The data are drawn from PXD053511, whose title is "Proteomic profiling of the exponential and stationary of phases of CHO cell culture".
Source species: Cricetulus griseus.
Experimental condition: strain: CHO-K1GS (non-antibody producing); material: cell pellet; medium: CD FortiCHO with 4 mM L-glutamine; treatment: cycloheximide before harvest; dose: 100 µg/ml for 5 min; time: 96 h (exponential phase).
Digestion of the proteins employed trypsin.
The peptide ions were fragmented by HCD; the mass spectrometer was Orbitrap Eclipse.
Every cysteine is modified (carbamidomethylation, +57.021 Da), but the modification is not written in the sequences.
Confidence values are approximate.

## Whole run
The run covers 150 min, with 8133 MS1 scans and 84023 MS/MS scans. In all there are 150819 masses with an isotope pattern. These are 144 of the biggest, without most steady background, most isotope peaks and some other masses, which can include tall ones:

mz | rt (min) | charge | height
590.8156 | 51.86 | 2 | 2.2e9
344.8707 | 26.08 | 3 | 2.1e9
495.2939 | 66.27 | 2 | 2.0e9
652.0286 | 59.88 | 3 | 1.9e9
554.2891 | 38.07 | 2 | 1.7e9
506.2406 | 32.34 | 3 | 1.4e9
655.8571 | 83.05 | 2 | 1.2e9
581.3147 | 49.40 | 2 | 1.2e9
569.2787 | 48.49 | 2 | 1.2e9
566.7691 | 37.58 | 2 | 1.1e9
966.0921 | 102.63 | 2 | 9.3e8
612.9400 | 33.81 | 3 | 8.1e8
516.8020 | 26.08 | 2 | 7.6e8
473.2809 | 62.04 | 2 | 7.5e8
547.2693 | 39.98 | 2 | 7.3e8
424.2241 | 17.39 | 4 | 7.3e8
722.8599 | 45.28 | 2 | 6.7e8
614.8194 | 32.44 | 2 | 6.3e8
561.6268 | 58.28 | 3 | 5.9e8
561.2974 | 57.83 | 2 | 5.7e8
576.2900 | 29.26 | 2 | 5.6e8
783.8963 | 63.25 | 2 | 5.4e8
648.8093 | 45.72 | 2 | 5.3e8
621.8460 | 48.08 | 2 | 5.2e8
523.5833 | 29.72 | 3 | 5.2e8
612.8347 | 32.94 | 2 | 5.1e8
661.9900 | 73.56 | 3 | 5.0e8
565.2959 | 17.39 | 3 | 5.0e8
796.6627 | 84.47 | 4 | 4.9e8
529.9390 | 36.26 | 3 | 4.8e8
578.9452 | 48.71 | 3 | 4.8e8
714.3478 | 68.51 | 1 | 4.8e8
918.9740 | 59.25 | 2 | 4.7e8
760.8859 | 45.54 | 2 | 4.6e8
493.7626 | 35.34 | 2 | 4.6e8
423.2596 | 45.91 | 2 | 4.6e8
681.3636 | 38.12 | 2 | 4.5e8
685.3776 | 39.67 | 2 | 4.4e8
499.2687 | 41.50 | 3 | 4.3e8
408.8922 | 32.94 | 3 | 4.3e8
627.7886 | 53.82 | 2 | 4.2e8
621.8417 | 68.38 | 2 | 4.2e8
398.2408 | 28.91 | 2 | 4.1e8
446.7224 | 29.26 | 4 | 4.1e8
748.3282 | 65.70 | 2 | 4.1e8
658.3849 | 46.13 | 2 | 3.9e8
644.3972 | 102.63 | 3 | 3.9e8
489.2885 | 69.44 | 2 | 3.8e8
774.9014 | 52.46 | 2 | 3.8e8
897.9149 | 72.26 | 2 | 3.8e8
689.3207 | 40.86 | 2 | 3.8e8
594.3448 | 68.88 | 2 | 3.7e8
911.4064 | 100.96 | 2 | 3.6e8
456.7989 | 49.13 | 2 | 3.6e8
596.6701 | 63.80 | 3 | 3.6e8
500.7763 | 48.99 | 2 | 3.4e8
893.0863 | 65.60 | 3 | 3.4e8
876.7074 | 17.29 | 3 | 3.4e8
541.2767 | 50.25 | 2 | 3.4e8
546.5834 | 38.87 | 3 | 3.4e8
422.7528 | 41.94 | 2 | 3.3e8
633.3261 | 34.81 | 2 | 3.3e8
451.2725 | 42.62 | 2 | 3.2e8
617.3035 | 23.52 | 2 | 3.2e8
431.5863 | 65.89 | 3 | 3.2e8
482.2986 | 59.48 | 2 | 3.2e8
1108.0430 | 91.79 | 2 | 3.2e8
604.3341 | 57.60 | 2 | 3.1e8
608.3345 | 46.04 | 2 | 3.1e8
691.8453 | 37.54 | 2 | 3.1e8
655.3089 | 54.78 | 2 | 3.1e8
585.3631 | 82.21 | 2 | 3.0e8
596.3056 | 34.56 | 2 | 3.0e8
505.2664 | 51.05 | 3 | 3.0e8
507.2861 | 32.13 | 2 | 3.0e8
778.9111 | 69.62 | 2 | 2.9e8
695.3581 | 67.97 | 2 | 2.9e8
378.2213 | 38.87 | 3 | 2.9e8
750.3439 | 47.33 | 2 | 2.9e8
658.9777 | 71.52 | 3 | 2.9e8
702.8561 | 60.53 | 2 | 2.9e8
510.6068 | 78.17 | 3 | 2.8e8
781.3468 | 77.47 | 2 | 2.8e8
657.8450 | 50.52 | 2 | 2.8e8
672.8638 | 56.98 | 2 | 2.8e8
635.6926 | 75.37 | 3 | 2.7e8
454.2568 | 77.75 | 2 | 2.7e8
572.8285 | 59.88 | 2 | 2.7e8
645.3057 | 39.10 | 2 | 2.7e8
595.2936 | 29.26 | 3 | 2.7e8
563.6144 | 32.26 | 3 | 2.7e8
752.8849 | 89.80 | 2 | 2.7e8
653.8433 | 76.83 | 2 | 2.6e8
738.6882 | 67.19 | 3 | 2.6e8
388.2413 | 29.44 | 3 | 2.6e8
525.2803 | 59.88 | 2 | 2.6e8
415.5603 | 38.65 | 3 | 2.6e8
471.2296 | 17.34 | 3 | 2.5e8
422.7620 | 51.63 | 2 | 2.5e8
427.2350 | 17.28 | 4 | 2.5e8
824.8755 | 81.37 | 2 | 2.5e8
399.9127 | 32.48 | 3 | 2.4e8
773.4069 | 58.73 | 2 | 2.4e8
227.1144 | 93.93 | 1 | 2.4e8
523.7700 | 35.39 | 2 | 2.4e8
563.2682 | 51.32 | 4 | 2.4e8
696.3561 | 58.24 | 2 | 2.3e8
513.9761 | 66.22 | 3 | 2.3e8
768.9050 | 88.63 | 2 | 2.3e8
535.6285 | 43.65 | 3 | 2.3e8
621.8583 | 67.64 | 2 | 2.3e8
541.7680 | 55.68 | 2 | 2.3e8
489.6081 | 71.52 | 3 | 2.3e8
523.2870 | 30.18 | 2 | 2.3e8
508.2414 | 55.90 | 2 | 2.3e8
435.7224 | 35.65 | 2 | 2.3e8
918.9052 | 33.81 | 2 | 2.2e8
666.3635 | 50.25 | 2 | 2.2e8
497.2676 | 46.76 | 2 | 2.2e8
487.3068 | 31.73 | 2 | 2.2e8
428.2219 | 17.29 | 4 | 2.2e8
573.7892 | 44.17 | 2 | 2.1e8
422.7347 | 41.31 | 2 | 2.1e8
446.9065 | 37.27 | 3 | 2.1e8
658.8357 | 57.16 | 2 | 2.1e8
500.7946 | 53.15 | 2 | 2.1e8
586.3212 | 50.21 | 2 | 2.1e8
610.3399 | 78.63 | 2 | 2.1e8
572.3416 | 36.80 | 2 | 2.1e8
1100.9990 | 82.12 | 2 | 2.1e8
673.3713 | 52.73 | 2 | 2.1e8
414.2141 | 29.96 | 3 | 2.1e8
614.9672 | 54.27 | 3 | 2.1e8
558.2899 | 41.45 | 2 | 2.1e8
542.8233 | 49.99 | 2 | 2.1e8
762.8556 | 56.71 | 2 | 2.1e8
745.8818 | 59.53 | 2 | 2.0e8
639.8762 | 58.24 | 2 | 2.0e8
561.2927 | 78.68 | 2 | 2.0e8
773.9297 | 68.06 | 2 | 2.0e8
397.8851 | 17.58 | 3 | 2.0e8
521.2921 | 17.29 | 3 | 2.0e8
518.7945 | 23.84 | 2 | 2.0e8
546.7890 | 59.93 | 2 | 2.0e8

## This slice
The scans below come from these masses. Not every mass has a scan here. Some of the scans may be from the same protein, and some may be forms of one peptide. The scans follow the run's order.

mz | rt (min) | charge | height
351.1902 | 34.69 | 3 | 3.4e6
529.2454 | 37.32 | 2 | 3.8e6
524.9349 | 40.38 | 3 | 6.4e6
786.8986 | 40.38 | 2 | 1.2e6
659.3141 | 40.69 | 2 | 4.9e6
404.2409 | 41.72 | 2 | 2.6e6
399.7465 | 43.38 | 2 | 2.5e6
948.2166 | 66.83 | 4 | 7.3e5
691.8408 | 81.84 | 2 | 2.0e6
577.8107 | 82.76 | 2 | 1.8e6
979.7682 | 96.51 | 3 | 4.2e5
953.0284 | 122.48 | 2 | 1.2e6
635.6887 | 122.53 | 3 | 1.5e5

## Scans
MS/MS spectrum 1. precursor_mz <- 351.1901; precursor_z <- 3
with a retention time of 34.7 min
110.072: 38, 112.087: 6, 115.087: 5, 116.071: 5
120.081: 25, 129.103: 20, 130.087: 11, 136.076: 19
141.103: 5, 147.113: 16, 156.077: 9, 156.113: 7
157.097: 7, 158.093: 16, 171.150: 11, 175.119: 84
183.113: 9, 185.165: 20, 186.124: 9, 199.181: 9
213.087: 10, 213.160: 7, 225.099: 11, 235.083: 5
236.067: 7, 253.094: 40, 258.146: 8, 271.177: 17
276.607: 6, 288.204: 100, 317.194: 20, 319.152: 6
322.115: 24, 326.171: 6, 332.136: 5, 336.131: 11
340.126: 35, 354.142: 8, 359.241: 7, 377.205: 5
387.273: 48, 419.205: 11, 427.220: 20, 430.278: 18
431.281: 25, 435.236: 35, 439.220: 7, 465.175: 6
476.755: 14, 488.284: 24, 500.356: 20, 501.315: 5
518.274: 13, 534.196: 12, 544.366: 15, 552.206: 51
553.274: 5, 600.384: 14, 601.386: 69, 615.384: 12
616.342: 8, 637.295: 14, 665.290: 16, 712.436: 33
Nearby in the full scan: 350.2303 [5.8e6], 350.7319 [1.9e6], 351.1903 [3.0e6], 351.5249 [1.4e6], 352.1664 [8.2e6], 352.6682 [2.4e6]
Sequences that fit: {"SDHPDLVLR": 0.99}
Peak labels: H immonium 110.072 | R-NH3 immonium 112.087 | y1-NH3+ 158.093 | y1+ 175.119 | internal-LV-CO 185.165 | internal-PD 213.087 | internal-LV 213.160 | internal-DH-CO 225.099 | internal-DH 253.094 | y2-NH3+ 271.177 | b5++ 276.607 | y2+ 288.204 | b3-H2O+ 322.115 | internal-PDL 326.171 | b3+ 340.126 | y3+ 387.273 | internal-DHPD 465.175 | y4+ 500.356 | b5-H2O+ 534.196 | b5+ 552.206 | y5+ 615.384 | a6+ 637.295 | b6+ 665.290 | y6+ 712.436

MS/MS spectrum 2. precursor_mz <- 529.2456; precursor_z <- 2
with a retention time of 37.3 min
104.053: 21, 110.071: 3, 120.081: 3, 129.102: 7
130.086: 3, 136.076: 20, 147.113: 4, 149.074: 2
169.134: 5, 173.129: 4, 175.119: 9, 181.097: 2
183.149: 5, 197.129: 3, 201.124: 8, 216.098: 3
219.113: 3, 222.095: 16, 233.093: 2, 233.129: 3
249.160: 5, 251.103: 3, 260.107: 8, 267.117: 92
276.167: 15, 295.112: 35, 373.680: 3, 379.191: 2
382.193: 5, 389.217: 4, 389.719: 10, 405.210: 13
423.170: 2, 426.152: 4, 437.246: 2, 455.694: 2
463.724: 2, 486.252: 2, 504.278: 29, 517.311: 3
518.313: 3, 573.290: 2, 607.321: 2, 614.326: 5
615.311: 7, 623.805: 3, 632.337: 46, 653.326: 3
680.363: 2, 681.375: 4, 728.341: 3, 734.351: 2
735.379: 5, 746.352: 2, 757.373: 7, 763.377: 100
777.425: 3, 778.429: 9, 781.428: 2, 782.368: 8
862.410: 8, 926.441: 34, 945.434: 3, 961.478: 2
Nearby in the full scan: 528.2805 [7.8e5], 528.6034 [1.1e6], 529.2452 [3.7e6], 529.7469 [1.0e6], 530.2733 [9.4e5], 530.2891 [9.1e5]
Sequences that fit: {"MYMQVETR": 0.99}
Peak labels: M immonium 104.053 | Y immonium 136.076 | y1+ 175.119 | internal-MQ 260.107 | a2+ 267.117 | y2+ 276.167 | b2+ 295.112 | y6-NH3++ 373.680 | y6++ 382.193 | y3+ 405.210 | internal-YMQ 423.170 | b3+ 426.152 | y7++ 463.724 | y4+ 504.278 | y5-H2O+ 614.326 | y5-NH3+ 615.311 | y5+ 632.337 | y6-NH3+ 746.352 | y6+ 763.377 | y7+ 926.441

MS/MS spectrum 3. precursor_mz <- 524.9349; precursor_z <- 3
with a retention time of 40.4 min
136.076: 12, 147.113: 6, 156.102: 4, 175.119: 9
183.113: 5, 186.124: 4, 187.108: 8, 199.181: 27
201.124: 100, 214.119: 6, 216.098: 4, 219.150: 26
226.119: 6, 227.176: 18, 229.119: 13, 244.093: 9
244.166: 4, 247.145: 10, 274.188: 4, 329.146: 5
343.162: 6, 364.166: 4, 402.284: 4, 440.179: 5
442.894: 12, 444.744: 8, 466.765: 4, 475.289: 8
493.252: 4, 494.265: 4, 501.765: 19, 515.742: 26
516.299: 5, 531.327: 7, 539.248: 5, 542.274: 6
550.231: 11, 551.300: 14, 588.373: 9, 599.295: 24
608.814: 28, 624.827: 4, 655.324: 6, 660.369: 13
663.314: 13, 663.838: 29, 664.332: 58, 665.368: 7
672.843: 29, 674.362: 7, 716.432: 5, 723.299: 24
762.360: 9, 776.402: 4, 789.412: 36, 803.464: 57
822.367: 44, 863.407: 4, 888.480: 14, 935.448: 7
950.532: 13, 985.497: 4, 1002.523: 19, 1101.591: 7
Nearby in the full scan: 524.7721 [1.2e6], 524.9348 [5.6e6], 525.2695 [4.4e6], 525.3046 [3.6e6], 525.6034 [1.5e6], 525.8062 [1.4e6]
Sequences that fit: {"DIQDVNVEEEKVR": 0.99}
Peak labels: y1+ 175.119 | internal-VN-CO 186.124 | a2+ 201.124 | internal-VN 214.119 | internal-QD-CO 216.098 | b2+ 229.119 | internal-QD 244.093 | y2+ 274.188 | internal-DVN 329.146 | internal-QDV 343.162 | y3+ 402.284 | y7++ 444.744 | y8-NH3++ 493.252 | y8++ 501.765 | y4+ 531.327 | y9++ 551.300 | y10++ 608.814 | y5+ 660.369 | y11-H2O++ 663.838 | y11-NH3++ 664.332 | y11++ 672.843 | y6+ 789.412 | y7+ 888.480 | y8-NH3+ 985.497 | y8+ 1002.523 | y9+ 1101.591
Further peaks fit a co-eluting peptide: VFSQITVQK [z=2] - y1+ 147.113 | b2+ 247.145 | y4+ 475.289 | y5+ 588.373 | y6+ 716.432 | y7+ 803.464 | y8+ 950.532

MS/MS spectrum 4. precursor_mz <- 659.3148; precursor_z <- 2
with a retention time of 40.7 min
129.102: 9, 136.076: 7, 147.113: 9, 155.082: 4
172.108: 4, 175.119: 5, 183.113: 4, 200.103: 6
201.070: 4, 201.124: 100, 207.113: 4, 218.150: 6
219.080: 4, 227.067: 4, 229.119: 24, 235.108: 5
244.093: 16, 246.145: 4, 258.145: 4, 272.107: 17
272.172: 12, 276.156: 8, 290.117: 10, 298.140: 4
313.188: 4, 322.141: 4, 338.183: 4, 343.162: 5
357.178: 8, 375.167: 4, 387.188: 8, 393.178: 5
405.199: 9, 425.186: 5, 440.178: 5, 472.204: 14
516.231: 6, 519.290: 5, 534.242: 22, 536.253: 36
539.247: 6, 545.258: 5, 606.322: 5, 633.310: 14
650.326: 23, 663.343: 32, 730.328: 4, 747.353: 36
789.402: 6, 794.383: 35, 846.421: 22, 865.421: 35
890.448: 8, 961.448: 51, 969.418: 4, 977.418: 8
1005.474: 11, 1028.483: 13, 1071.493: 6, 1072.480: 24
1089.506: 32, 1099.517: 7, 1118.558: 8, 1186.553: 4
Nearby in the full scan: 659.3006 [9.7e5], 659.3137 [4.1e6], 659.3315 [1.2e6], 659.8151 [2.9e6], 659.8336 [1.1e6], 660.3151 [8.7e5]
Compared with scan 3, the neutral mass is about 255.17 Da lighter. Recurring here: scan 3's b2+. Moved by the same mass: that scan's y3+ to 147.113 (y1+ here), y4+ to 276.156 (y2+ here), y5+ to 405.199 (y3+ here), y6+ to 534.242 (y4+ here), y7+ to 633.310 (y5+ here).
Sequences that fit: {"DIQDVNVEEEK": 0.99}
Peak labels: y1-H2O+ 129.102 | y1+ 147.113 | a2+ 201.124 | b2+ 229.119 | internal-QD 244.093 | y2-H2O+ 258.145 | y2+ 276.156 | internal-VNV 313.188 | internal-QDV 343.162 | b3+ 357.178 | y3-H2O+ 387.188 | y3+ 405.199 | b4+ 472.204 | y4-H2O+ 516.231 | y4+ 534.242 | y9-H2O++ 536.253 | y9++ 545.258 | y5+ 633.310 | y6-NH3+ 730.328 | y6+ 747.353 | y7+ 846.421 | y8+ 961.448 | y9-H2O+ 1071.493 | y9-NH3+ 1072.480 | y9+ 1089.506
Further peaks fit a co-eluting peptide: MSAYAMGSSTVGR [z=2] - y1+ 175.119 | b2+ 219.080 | b3+ 290.117 | y5+ 519.290 | y6+ 606.322 | y7+ 663.343 | y8+ 794.383 | y9+ 865.421 | y10+ 1028.483 | y11+ 1099.517 | y12+ 1186.553

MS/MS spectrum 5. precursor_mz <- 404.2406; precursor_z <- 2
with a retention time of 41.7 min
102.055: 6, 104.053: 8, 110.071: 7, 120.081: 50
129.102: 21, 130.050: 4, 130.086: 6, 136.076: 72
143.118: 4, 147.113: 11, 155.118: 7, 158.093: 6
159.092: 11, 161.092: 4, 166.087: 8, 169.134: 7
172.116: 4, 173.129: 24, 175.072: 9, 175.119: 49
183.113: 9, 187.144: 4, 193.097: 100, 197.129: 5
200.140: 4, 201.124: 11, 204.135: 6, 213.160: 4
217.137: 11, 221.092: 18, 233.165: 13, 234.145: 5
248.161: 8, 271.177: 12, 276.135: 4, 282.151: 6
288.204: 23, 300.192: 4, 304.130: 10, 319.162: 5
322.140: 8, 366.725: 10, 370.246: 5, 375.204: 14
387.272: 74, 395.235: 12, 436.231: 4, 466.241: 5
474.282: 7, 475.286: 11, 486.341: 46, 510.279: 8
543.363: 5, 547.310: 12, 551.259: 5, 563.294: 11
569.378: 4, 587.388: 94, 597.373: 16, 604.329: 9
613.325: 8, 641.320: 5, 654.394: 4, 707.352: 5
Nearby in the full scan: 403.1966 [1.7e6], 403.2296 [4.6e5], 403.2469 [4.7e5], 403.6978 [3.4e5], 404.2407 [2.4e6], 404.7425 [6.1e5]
Sequences that fit: {"GYTVVLR": 0.99}
Peak labels: Y immonium 136.076 | y1-NH3+ 158.093 | internal-TV-CO 173.129 | y1+ 175.119 | internal-TV-H2O 183.113 | a2+ 193.097 | internal-TV 201.124 | internal-VL 213.160 | b2+ 221.092 | y2-NH3+ 271.177 | y2+ 288.204 | internal-TVV 300.192 | b3-H2O+ 304.130 | b3+ 322.140 | y6-H2O++ 366.725 | y3-NH3+ 370.246 | y3+ 387.272 | p-H2O++ 395.235 | y4+ 486.341 | y5-H2O+ 569.378 | y5+ 587.388

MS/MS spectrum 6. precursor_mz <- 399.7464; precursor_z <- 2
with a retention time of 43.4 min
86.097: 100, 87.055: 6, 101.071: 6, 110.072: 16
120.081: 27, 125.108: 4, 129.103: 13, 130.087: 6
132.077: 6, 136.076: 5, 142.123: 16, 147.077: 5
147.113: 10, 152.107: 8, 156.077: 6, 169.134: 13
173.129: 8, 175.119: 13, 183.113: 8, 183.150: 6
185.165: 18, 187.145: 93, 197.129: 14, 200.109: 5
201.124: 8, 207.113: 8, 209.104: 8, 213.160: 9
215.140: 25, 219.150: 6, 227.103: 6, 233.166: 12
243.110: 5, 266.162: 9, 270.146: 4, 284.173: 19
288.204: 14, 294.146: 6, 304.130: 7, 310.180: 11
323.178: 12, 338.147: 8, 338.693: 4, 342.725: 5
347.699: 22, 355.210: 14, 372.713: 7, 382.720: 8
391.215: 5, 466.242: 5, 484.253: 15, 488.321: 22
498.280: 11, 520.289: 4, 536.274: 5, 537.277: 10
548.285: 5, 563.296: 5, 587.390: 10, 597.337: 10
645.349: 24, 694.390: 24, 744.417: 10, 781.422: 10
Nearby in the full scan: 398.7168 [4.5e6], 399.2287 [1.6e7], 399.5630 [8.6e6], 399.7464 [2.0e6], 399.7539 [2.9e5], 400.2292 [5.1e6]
Sequences that fit: {"NPVSLLR": 0.99}
Peak labels: L/I immonium 86.097 | a1+ 87.055 | y1+ 175.119 | y2+ 288.204 | b3-NH3+ 294.146 | y6++ 342.725 | y4+ 488.321 | y5+ 587.390
Further peaks fit a co-eluting peptide: LTISSPLEAHK [z=3] - y1+ 147.113 | b2+ 215.140 | y2+ 284.173 | y3+ 355.210 | y4+ 484.253 | y5+ 597.337 | y6+ 694.390 | y7+ 781.422

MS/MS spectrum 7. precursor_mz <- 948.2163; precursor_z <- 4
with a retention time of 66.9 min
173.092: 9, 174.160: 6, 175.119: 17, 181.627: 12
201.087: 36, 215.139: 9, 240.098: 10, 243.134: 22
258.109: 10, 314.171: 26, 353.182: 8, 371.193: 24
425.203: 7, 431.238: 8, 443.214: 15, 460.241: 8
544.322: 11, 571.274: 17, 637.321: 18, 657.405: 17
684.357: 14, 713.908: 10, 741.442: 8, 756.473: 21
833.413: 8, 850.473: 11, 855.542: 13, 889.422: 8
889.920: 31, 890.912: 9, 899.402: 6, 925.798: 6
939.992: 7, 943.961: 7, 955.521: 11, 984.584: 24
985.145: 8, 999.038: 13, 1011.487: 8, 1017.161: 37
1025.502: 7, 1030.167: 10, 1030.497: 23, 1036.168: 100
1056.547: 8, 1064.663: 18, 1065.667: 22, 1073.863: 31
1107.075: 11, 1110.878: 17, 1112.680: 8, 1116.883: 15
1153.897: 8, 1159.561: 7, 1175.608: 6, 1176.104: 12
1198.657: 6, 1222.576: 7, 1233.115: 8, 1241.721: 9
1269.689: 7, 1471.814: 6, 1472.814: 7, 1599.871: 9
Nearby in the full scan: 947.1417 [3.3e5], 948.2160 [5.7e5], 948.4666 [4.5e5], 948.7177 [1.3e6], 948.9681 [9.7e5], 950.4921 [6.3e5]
Sequences that fit: {"AELEQLGPCQAQDHTDSPNVQTEEKEVVLLQQR": 0.99}
Peak labels: a2+ 173.092 | y1+ 175.119 | b2+ 201.087 | internal-EL-CO 215.139 | internal-EQ-H2O 240.098 | internal-EL 243.134 | internal-EQ 258.109 | b3+ 314.171 | internal-LEQ-H2O 353.182 | internal-LEQ 371.193 | b4-H2O+ 425.203 | y3+ 431.238 | b4+ 443.214 | y4+ 544.322 | b5+ 571.274 | y5+ 657.405 | b6+ 684.357 | y6+ 756.473 | y7+ 855.542 | p-NH3++++ 943.961 | y16++ 955.521 | y8+ 984.584 | y17++ 999.038 | y26+++ 1017.161 | y27+++ 1036.168 | y18++ 1056.547 | y28+++ 1073.863 | y19++ 1107.075 | y9+ 1112.680 | y30+++ 1159.561 | y20++ 1175.608 | y20++ iso1 1176.104 | y21++ 1233.115 | y10+ 1241.721 | y12+ 1471.814 | y12+ iso1 1472.814 | y13+ 1599.871

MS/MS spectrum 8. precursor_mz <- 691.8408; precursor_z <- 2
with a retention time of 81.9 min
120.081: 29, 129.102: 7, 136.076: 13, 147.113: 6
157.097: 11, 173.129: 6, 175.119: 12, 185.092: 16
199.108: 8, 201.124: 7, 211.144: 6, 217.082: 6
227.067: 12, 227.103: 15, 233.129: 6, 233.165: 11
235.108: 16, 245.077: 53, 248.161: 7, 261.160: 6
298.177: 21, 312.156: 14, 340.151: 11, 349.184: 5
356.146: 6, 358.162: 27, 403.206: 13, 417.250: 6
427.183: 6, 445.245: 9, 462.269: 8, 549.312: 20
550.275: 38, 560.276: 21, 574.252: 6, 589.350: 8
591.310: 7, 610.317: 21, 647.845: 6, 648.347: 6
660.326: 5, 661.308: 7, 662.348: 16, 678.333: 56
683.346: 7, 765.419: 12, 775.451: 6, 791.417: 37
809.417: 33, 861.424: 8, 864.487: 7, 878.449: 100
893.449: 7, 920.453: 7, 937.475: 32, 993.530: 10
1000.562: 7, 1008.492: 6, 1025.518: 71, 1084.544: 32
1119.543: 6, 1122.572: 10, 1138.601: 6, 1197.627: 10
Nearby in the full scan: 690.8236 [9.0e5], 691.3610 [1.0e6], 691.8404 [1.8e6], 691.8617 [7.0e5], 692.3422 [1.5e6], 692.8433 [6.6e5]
Sequences that fit: {"EDIFSLQFNNR": 0.99}
Peak labels: F immonium 120.081 | internal-SL-CO 173.129 | y1+ 175.119 | internal-SL 201.124 | a2+ 217.082 | b2-H2O+ 227.067 | internal-IF-CO 233.165 | internal-FS 235.108 | b2+ 245.077 | internal-IF 261.160 | b3-H2O+ 340.151 | b3+ 358.162 | y3+ 403.206 | y4+ 550.275 | b5-H2O+ 574.252 | y5-NH3+ 661.308 | y5+ 678.333 | y6+ 791.417 | y7-NH3+ 861.424 | y7+ 878.449 | y8-NH3+ 1008.492 | y8+ 1025.518 | y9+ 1138.601

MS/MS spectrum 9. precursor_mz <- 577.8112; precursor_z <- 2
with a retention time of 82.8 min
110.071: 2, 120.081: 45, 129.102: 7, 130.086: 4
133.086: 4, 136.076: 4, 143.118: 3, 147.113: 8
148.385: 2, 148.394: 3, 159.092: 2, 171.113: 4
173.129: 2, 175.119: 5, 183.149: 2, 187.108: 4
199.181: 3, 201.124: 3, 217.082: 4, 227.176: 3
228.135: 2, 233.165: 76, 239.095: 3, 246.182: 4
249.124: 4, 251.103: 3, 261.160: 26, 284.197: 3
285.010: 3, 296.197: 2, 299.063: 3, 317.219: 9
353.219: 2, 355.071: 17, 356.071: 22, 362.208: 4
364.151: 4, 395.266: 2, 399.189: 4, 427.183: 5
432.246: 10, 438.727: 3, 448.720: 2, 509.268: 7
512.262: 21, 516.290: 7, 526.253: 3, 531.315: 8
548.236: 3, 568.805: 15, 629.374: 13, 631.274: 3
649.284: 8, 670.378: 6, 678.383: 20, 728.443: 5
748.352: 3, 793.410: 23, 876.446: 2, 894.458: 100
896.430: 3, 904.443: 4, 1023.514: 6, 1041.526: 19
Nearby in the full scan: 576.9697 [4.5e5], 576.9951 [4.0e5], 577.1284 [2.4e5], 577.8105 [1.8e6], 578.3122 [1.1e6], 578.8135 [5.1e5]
Sequences that fit: {"LFTDFVDAVK": 0.99}
Peak labels: F immonium 120.081 | y1-H2O+ 129.102 | y1-NH3+ 130.086 | internal-AV-CO 143.118 | y1+ 147.113 | internal-AV 171.113 | internal-TD 217.082 | a2+ 233.165 | y2+ 246.182 | internal-FT 249.124 | b2+ 261.160 | y3+ 317.219 | b3+ 362.208 | internal-FTD 364.151 | y4+ 432.246 | y8-H2O++ 438.727 | y9-H2O++ 512.262 | y5+ 531.315 | p-H2O++ 568.805 | y6+ 678.383 | y7+ 793.410 | y8-H2O+ 876.446 | y8+ 894.458 | y9-H2O+ 1023.514 | y9+ 1041.526

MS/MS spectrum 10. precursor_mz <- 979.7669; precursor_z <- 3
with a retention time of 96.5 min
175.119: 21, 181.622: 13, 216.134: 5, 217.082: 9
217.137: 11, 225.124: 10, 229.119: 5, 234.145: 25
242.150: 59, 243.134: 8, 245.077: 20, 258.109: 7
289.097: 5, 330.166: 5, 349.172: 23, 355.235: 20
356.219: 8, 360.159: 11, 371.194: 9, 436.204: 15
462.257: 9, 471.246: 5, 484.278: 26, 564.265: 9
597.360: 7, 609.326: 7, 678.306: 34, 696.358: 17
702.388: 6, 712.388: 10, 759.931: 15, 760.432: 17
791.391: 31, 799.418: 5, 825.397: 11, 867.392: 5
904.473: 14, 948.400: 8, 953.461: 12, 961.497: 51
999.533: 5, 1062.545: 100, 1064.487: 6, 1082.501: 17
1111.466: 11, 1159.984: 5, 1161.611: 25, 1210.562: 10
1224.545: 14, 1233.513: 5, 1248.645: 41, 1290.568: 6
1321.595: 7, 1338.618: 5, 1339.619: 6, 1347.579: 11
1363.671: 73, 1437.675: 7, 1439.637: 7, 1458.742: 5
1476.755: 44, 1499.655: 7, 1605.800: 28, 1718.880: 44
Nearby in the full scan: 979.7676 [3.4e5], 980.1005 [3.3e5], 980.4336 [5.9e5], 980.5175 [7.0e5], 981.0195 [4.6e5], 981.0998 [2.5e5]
Sequences that fit: {"DELTDMKDYLSQCQQEQESFLDSK": 0.99}
Peak labels: y2-H2O+ 216.134 | a2+ 217.082 | y2+ 234.145 | b2+ 245.077 | a3+ 330.166 | y3+ 349.172 | y4+ 462.257 | y5+ 609.326 | y6+ 696.358 | y7+ 825.397 | b8+ 948.400 | y8+ 953.461 | y9-H2O+ 1064.487 | y9+ 1082.501 | b9+ 1111.466 | y10+ 1210.562 | b10+ 1224.545 | y21++ 1290.568 | y11-NH3+ 1321.595 | y11+ 1338.618 | y11+ iso1 1339.619 | b12+ 1439.637
Further peaks fit a co-eluting peptide: LQLELDSVTGLLNQSDSK [z=2] - b2+ 242.150 | b3+ 355.235 | y4+ 436.204 | b4+ 484.278 | y5+ 564.265 | b5+ 597.360 | y6+ 678.306 | b6+ 712.388 | y7+ 791.391 | b7+ 799.418 | y8+ 904.473 | y9+ 961.497 | b9+ 999.533 | y10+ 1062.545 | y11+ 1161.611 | y12+ 1248.645 | y13+ 1363.671 | y14+ 1476.755 | y15+ 1605.800 | y16+ 1718.880

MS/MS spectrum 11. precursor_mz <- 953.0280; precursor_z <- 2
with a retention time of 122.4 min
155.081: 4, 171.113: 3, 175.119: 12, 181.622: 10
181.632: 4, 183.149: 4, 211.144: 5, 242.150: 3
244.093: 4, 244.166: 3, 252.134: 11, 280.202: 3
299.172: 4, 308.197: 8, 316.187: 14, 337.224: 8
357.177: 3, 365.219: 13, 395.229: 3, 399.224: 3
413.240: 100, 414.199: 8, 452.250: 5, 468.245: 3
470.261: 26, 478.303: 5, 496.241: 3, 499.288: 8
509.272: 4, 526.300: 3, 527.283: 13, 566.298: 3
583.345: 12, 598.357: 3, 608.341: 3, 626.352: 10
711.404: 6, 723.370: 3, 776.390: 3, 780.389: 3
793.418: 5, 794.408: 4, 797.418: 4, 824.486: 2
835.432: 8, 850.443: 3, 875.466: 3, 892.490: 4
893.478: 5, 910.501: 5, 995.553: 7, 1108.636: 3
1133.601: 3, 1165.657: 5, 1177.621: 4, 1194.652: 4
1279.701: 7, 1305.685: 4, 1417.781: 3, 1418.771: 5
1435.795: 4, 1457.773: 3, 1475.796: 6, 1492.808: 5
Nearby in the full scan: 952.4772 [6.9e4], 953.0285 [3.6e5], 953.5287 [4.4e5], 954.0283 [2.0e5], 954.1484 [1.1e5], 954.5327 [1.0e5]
Sequences that fit: {"GLQDLVNGLGNLQLGPPLS": 0.99}
Peak labels: internal-GP 155.081 | b2+ 171.113 | internal-PL-CO 183.149 | internal-PL 211.144 | internal-LQ 242.150 | internal-QD 244.093 | internal-GPP 252.134 | b3+ 299.172 | internal-PPL 308.197 | y3+ 316.187 | internal-LQD 357.177 | internal-LGPP 365.219 | y4-H2O+ 395.229 | y4+ 413.240 | b4+ 414.199 | y5-H2O+ 452.250 | y5+ 470.261 | a5+ 499.288 | b5-H2O+ 509.272 | b5+ 527.283 | y6+ 583.345 | a6+ 598.357 | b6-H2O+ 608.341 | b6+ 626.352 | y7+ 711.404 | b7-NH3+ 723.370 | b8-NH3+ 780.389 | b8+ 797.418 | y8+ 824.486 | b9-H2O+ 892.490 | b9-NH3+ 893.478 | b9+ 910.501 | y10+ 995.553 | y11+ 1108.636 | y12+ 1165.657 | b12-NH3+ 1177.621 | b12+ 1194.652 | y13+ 1279.701 | b13-NH3+ 1305.685 | b14-H2O+ 1417.781 | b14-NH3+ 1418.771 | b14+ 1435.795 | b15-NH3+ 1475.796 | b15+ 1492.808

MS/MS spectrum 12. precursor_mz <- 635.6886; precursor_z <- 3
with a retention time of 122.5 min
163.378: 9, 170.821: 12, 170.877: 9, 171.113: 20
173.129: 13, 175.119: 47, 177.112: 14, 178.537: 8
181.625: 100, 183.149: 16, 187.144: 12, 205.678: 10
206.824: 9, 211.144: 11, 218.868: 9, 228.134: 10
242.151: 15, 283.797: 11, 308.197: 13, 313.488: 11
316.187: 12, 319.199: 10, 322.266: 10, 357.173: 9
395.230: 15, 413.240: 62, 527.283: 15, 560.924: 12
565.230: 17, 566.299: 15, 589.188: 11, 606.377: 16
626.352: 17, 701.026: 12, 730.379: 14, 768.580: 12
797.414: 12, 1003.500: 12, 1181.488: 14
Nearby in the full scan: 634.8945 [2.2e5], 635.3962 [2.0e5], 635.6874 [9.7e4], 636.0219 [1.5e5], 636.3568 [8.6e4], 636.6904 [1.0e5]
Same neutral mass as scan 11, in a different charge state and at about the same time. The peaks in common include that scan's b2+, b5+, b6+, b8+, y3+ and y4+.
Sequences that fit: {"GLQDLVNGLGNLQLGPPLS": 0.90}
Peak labels: b2+ 171.113 | internal-GLG 228.134 | internal-PPL 308.197 | y3+ 316.187 | y4-H2O+ 395.230 | y4+ 413.240 | b5+ 527.283 | b6+ 626.352 | b8+ 797.414

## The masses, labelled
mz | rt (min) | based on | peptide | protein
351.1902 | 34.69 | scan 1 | SDHPDLVLR | Apobec3b
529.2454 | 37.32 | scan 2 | MYMQVETR | Essential for reactive oxygen species protein (G3GXF0)
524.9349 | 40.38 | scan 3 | DIQDVNVEEEKVR | Essential for reactive oxygen species protein (G3GXF0)
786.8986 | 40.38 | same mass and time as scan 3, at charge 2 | DIQDVNVEEEKVR | Essential for reactive oxygen species protein (G3GXF0)
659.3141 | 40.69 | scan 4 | DIQDVNVEEEK | Essential for reactive oxygen species protein (G3GXF0)
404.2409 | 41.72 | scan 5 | GYTVVLR | Essential for reactive oxygen species protein (G3GXF0)
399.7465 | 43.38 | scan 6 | NPVSLLR | Apobec3b
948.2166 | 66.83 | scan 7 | AELEQLGPCQAQDHTDSPNVQTEEKEVVLLQQR | Ccpg1
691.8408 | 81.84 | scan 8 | EDIFSLQFNNR | Apobec3b
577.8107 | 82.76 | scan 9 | LFTDFVDAVK | Ccpg1
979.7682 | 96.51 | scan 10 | DELTDMKDYLSQCQQEQESFLDSK | Ccpg1
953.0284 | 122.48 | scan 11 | GLQDLVNGLGNLQLGPPLS | Apobec3b
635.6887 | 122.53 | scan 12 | GLQDLVNGLGNLQLGPPLS | Apobec3b

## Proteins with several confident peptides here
- Scans 1, 6, 8, 11 and 12: 4 peptides of single-stranded DNA cytosine deaminase (Apobec3b, G3I2J2). These scans cover residues 214-231, 312-320 and 395-413 of its 413 residues.
- Scans 2, 3, 4 and 5: 4 peptides of Essential for reactive oxygen species protein (I79_002440, G3GXF0). These scans cover residues 1-8, 165-177 and 182-188 of its 246 residues.
- Scans 7, 9 and 10: 3 peptides of Cell cycle progression protein 1 isoform X1 (Ccpg1, A0A9J7FRZ5). These scans cover residues 254-277, 399-431 and 696-705 of its 880 residues.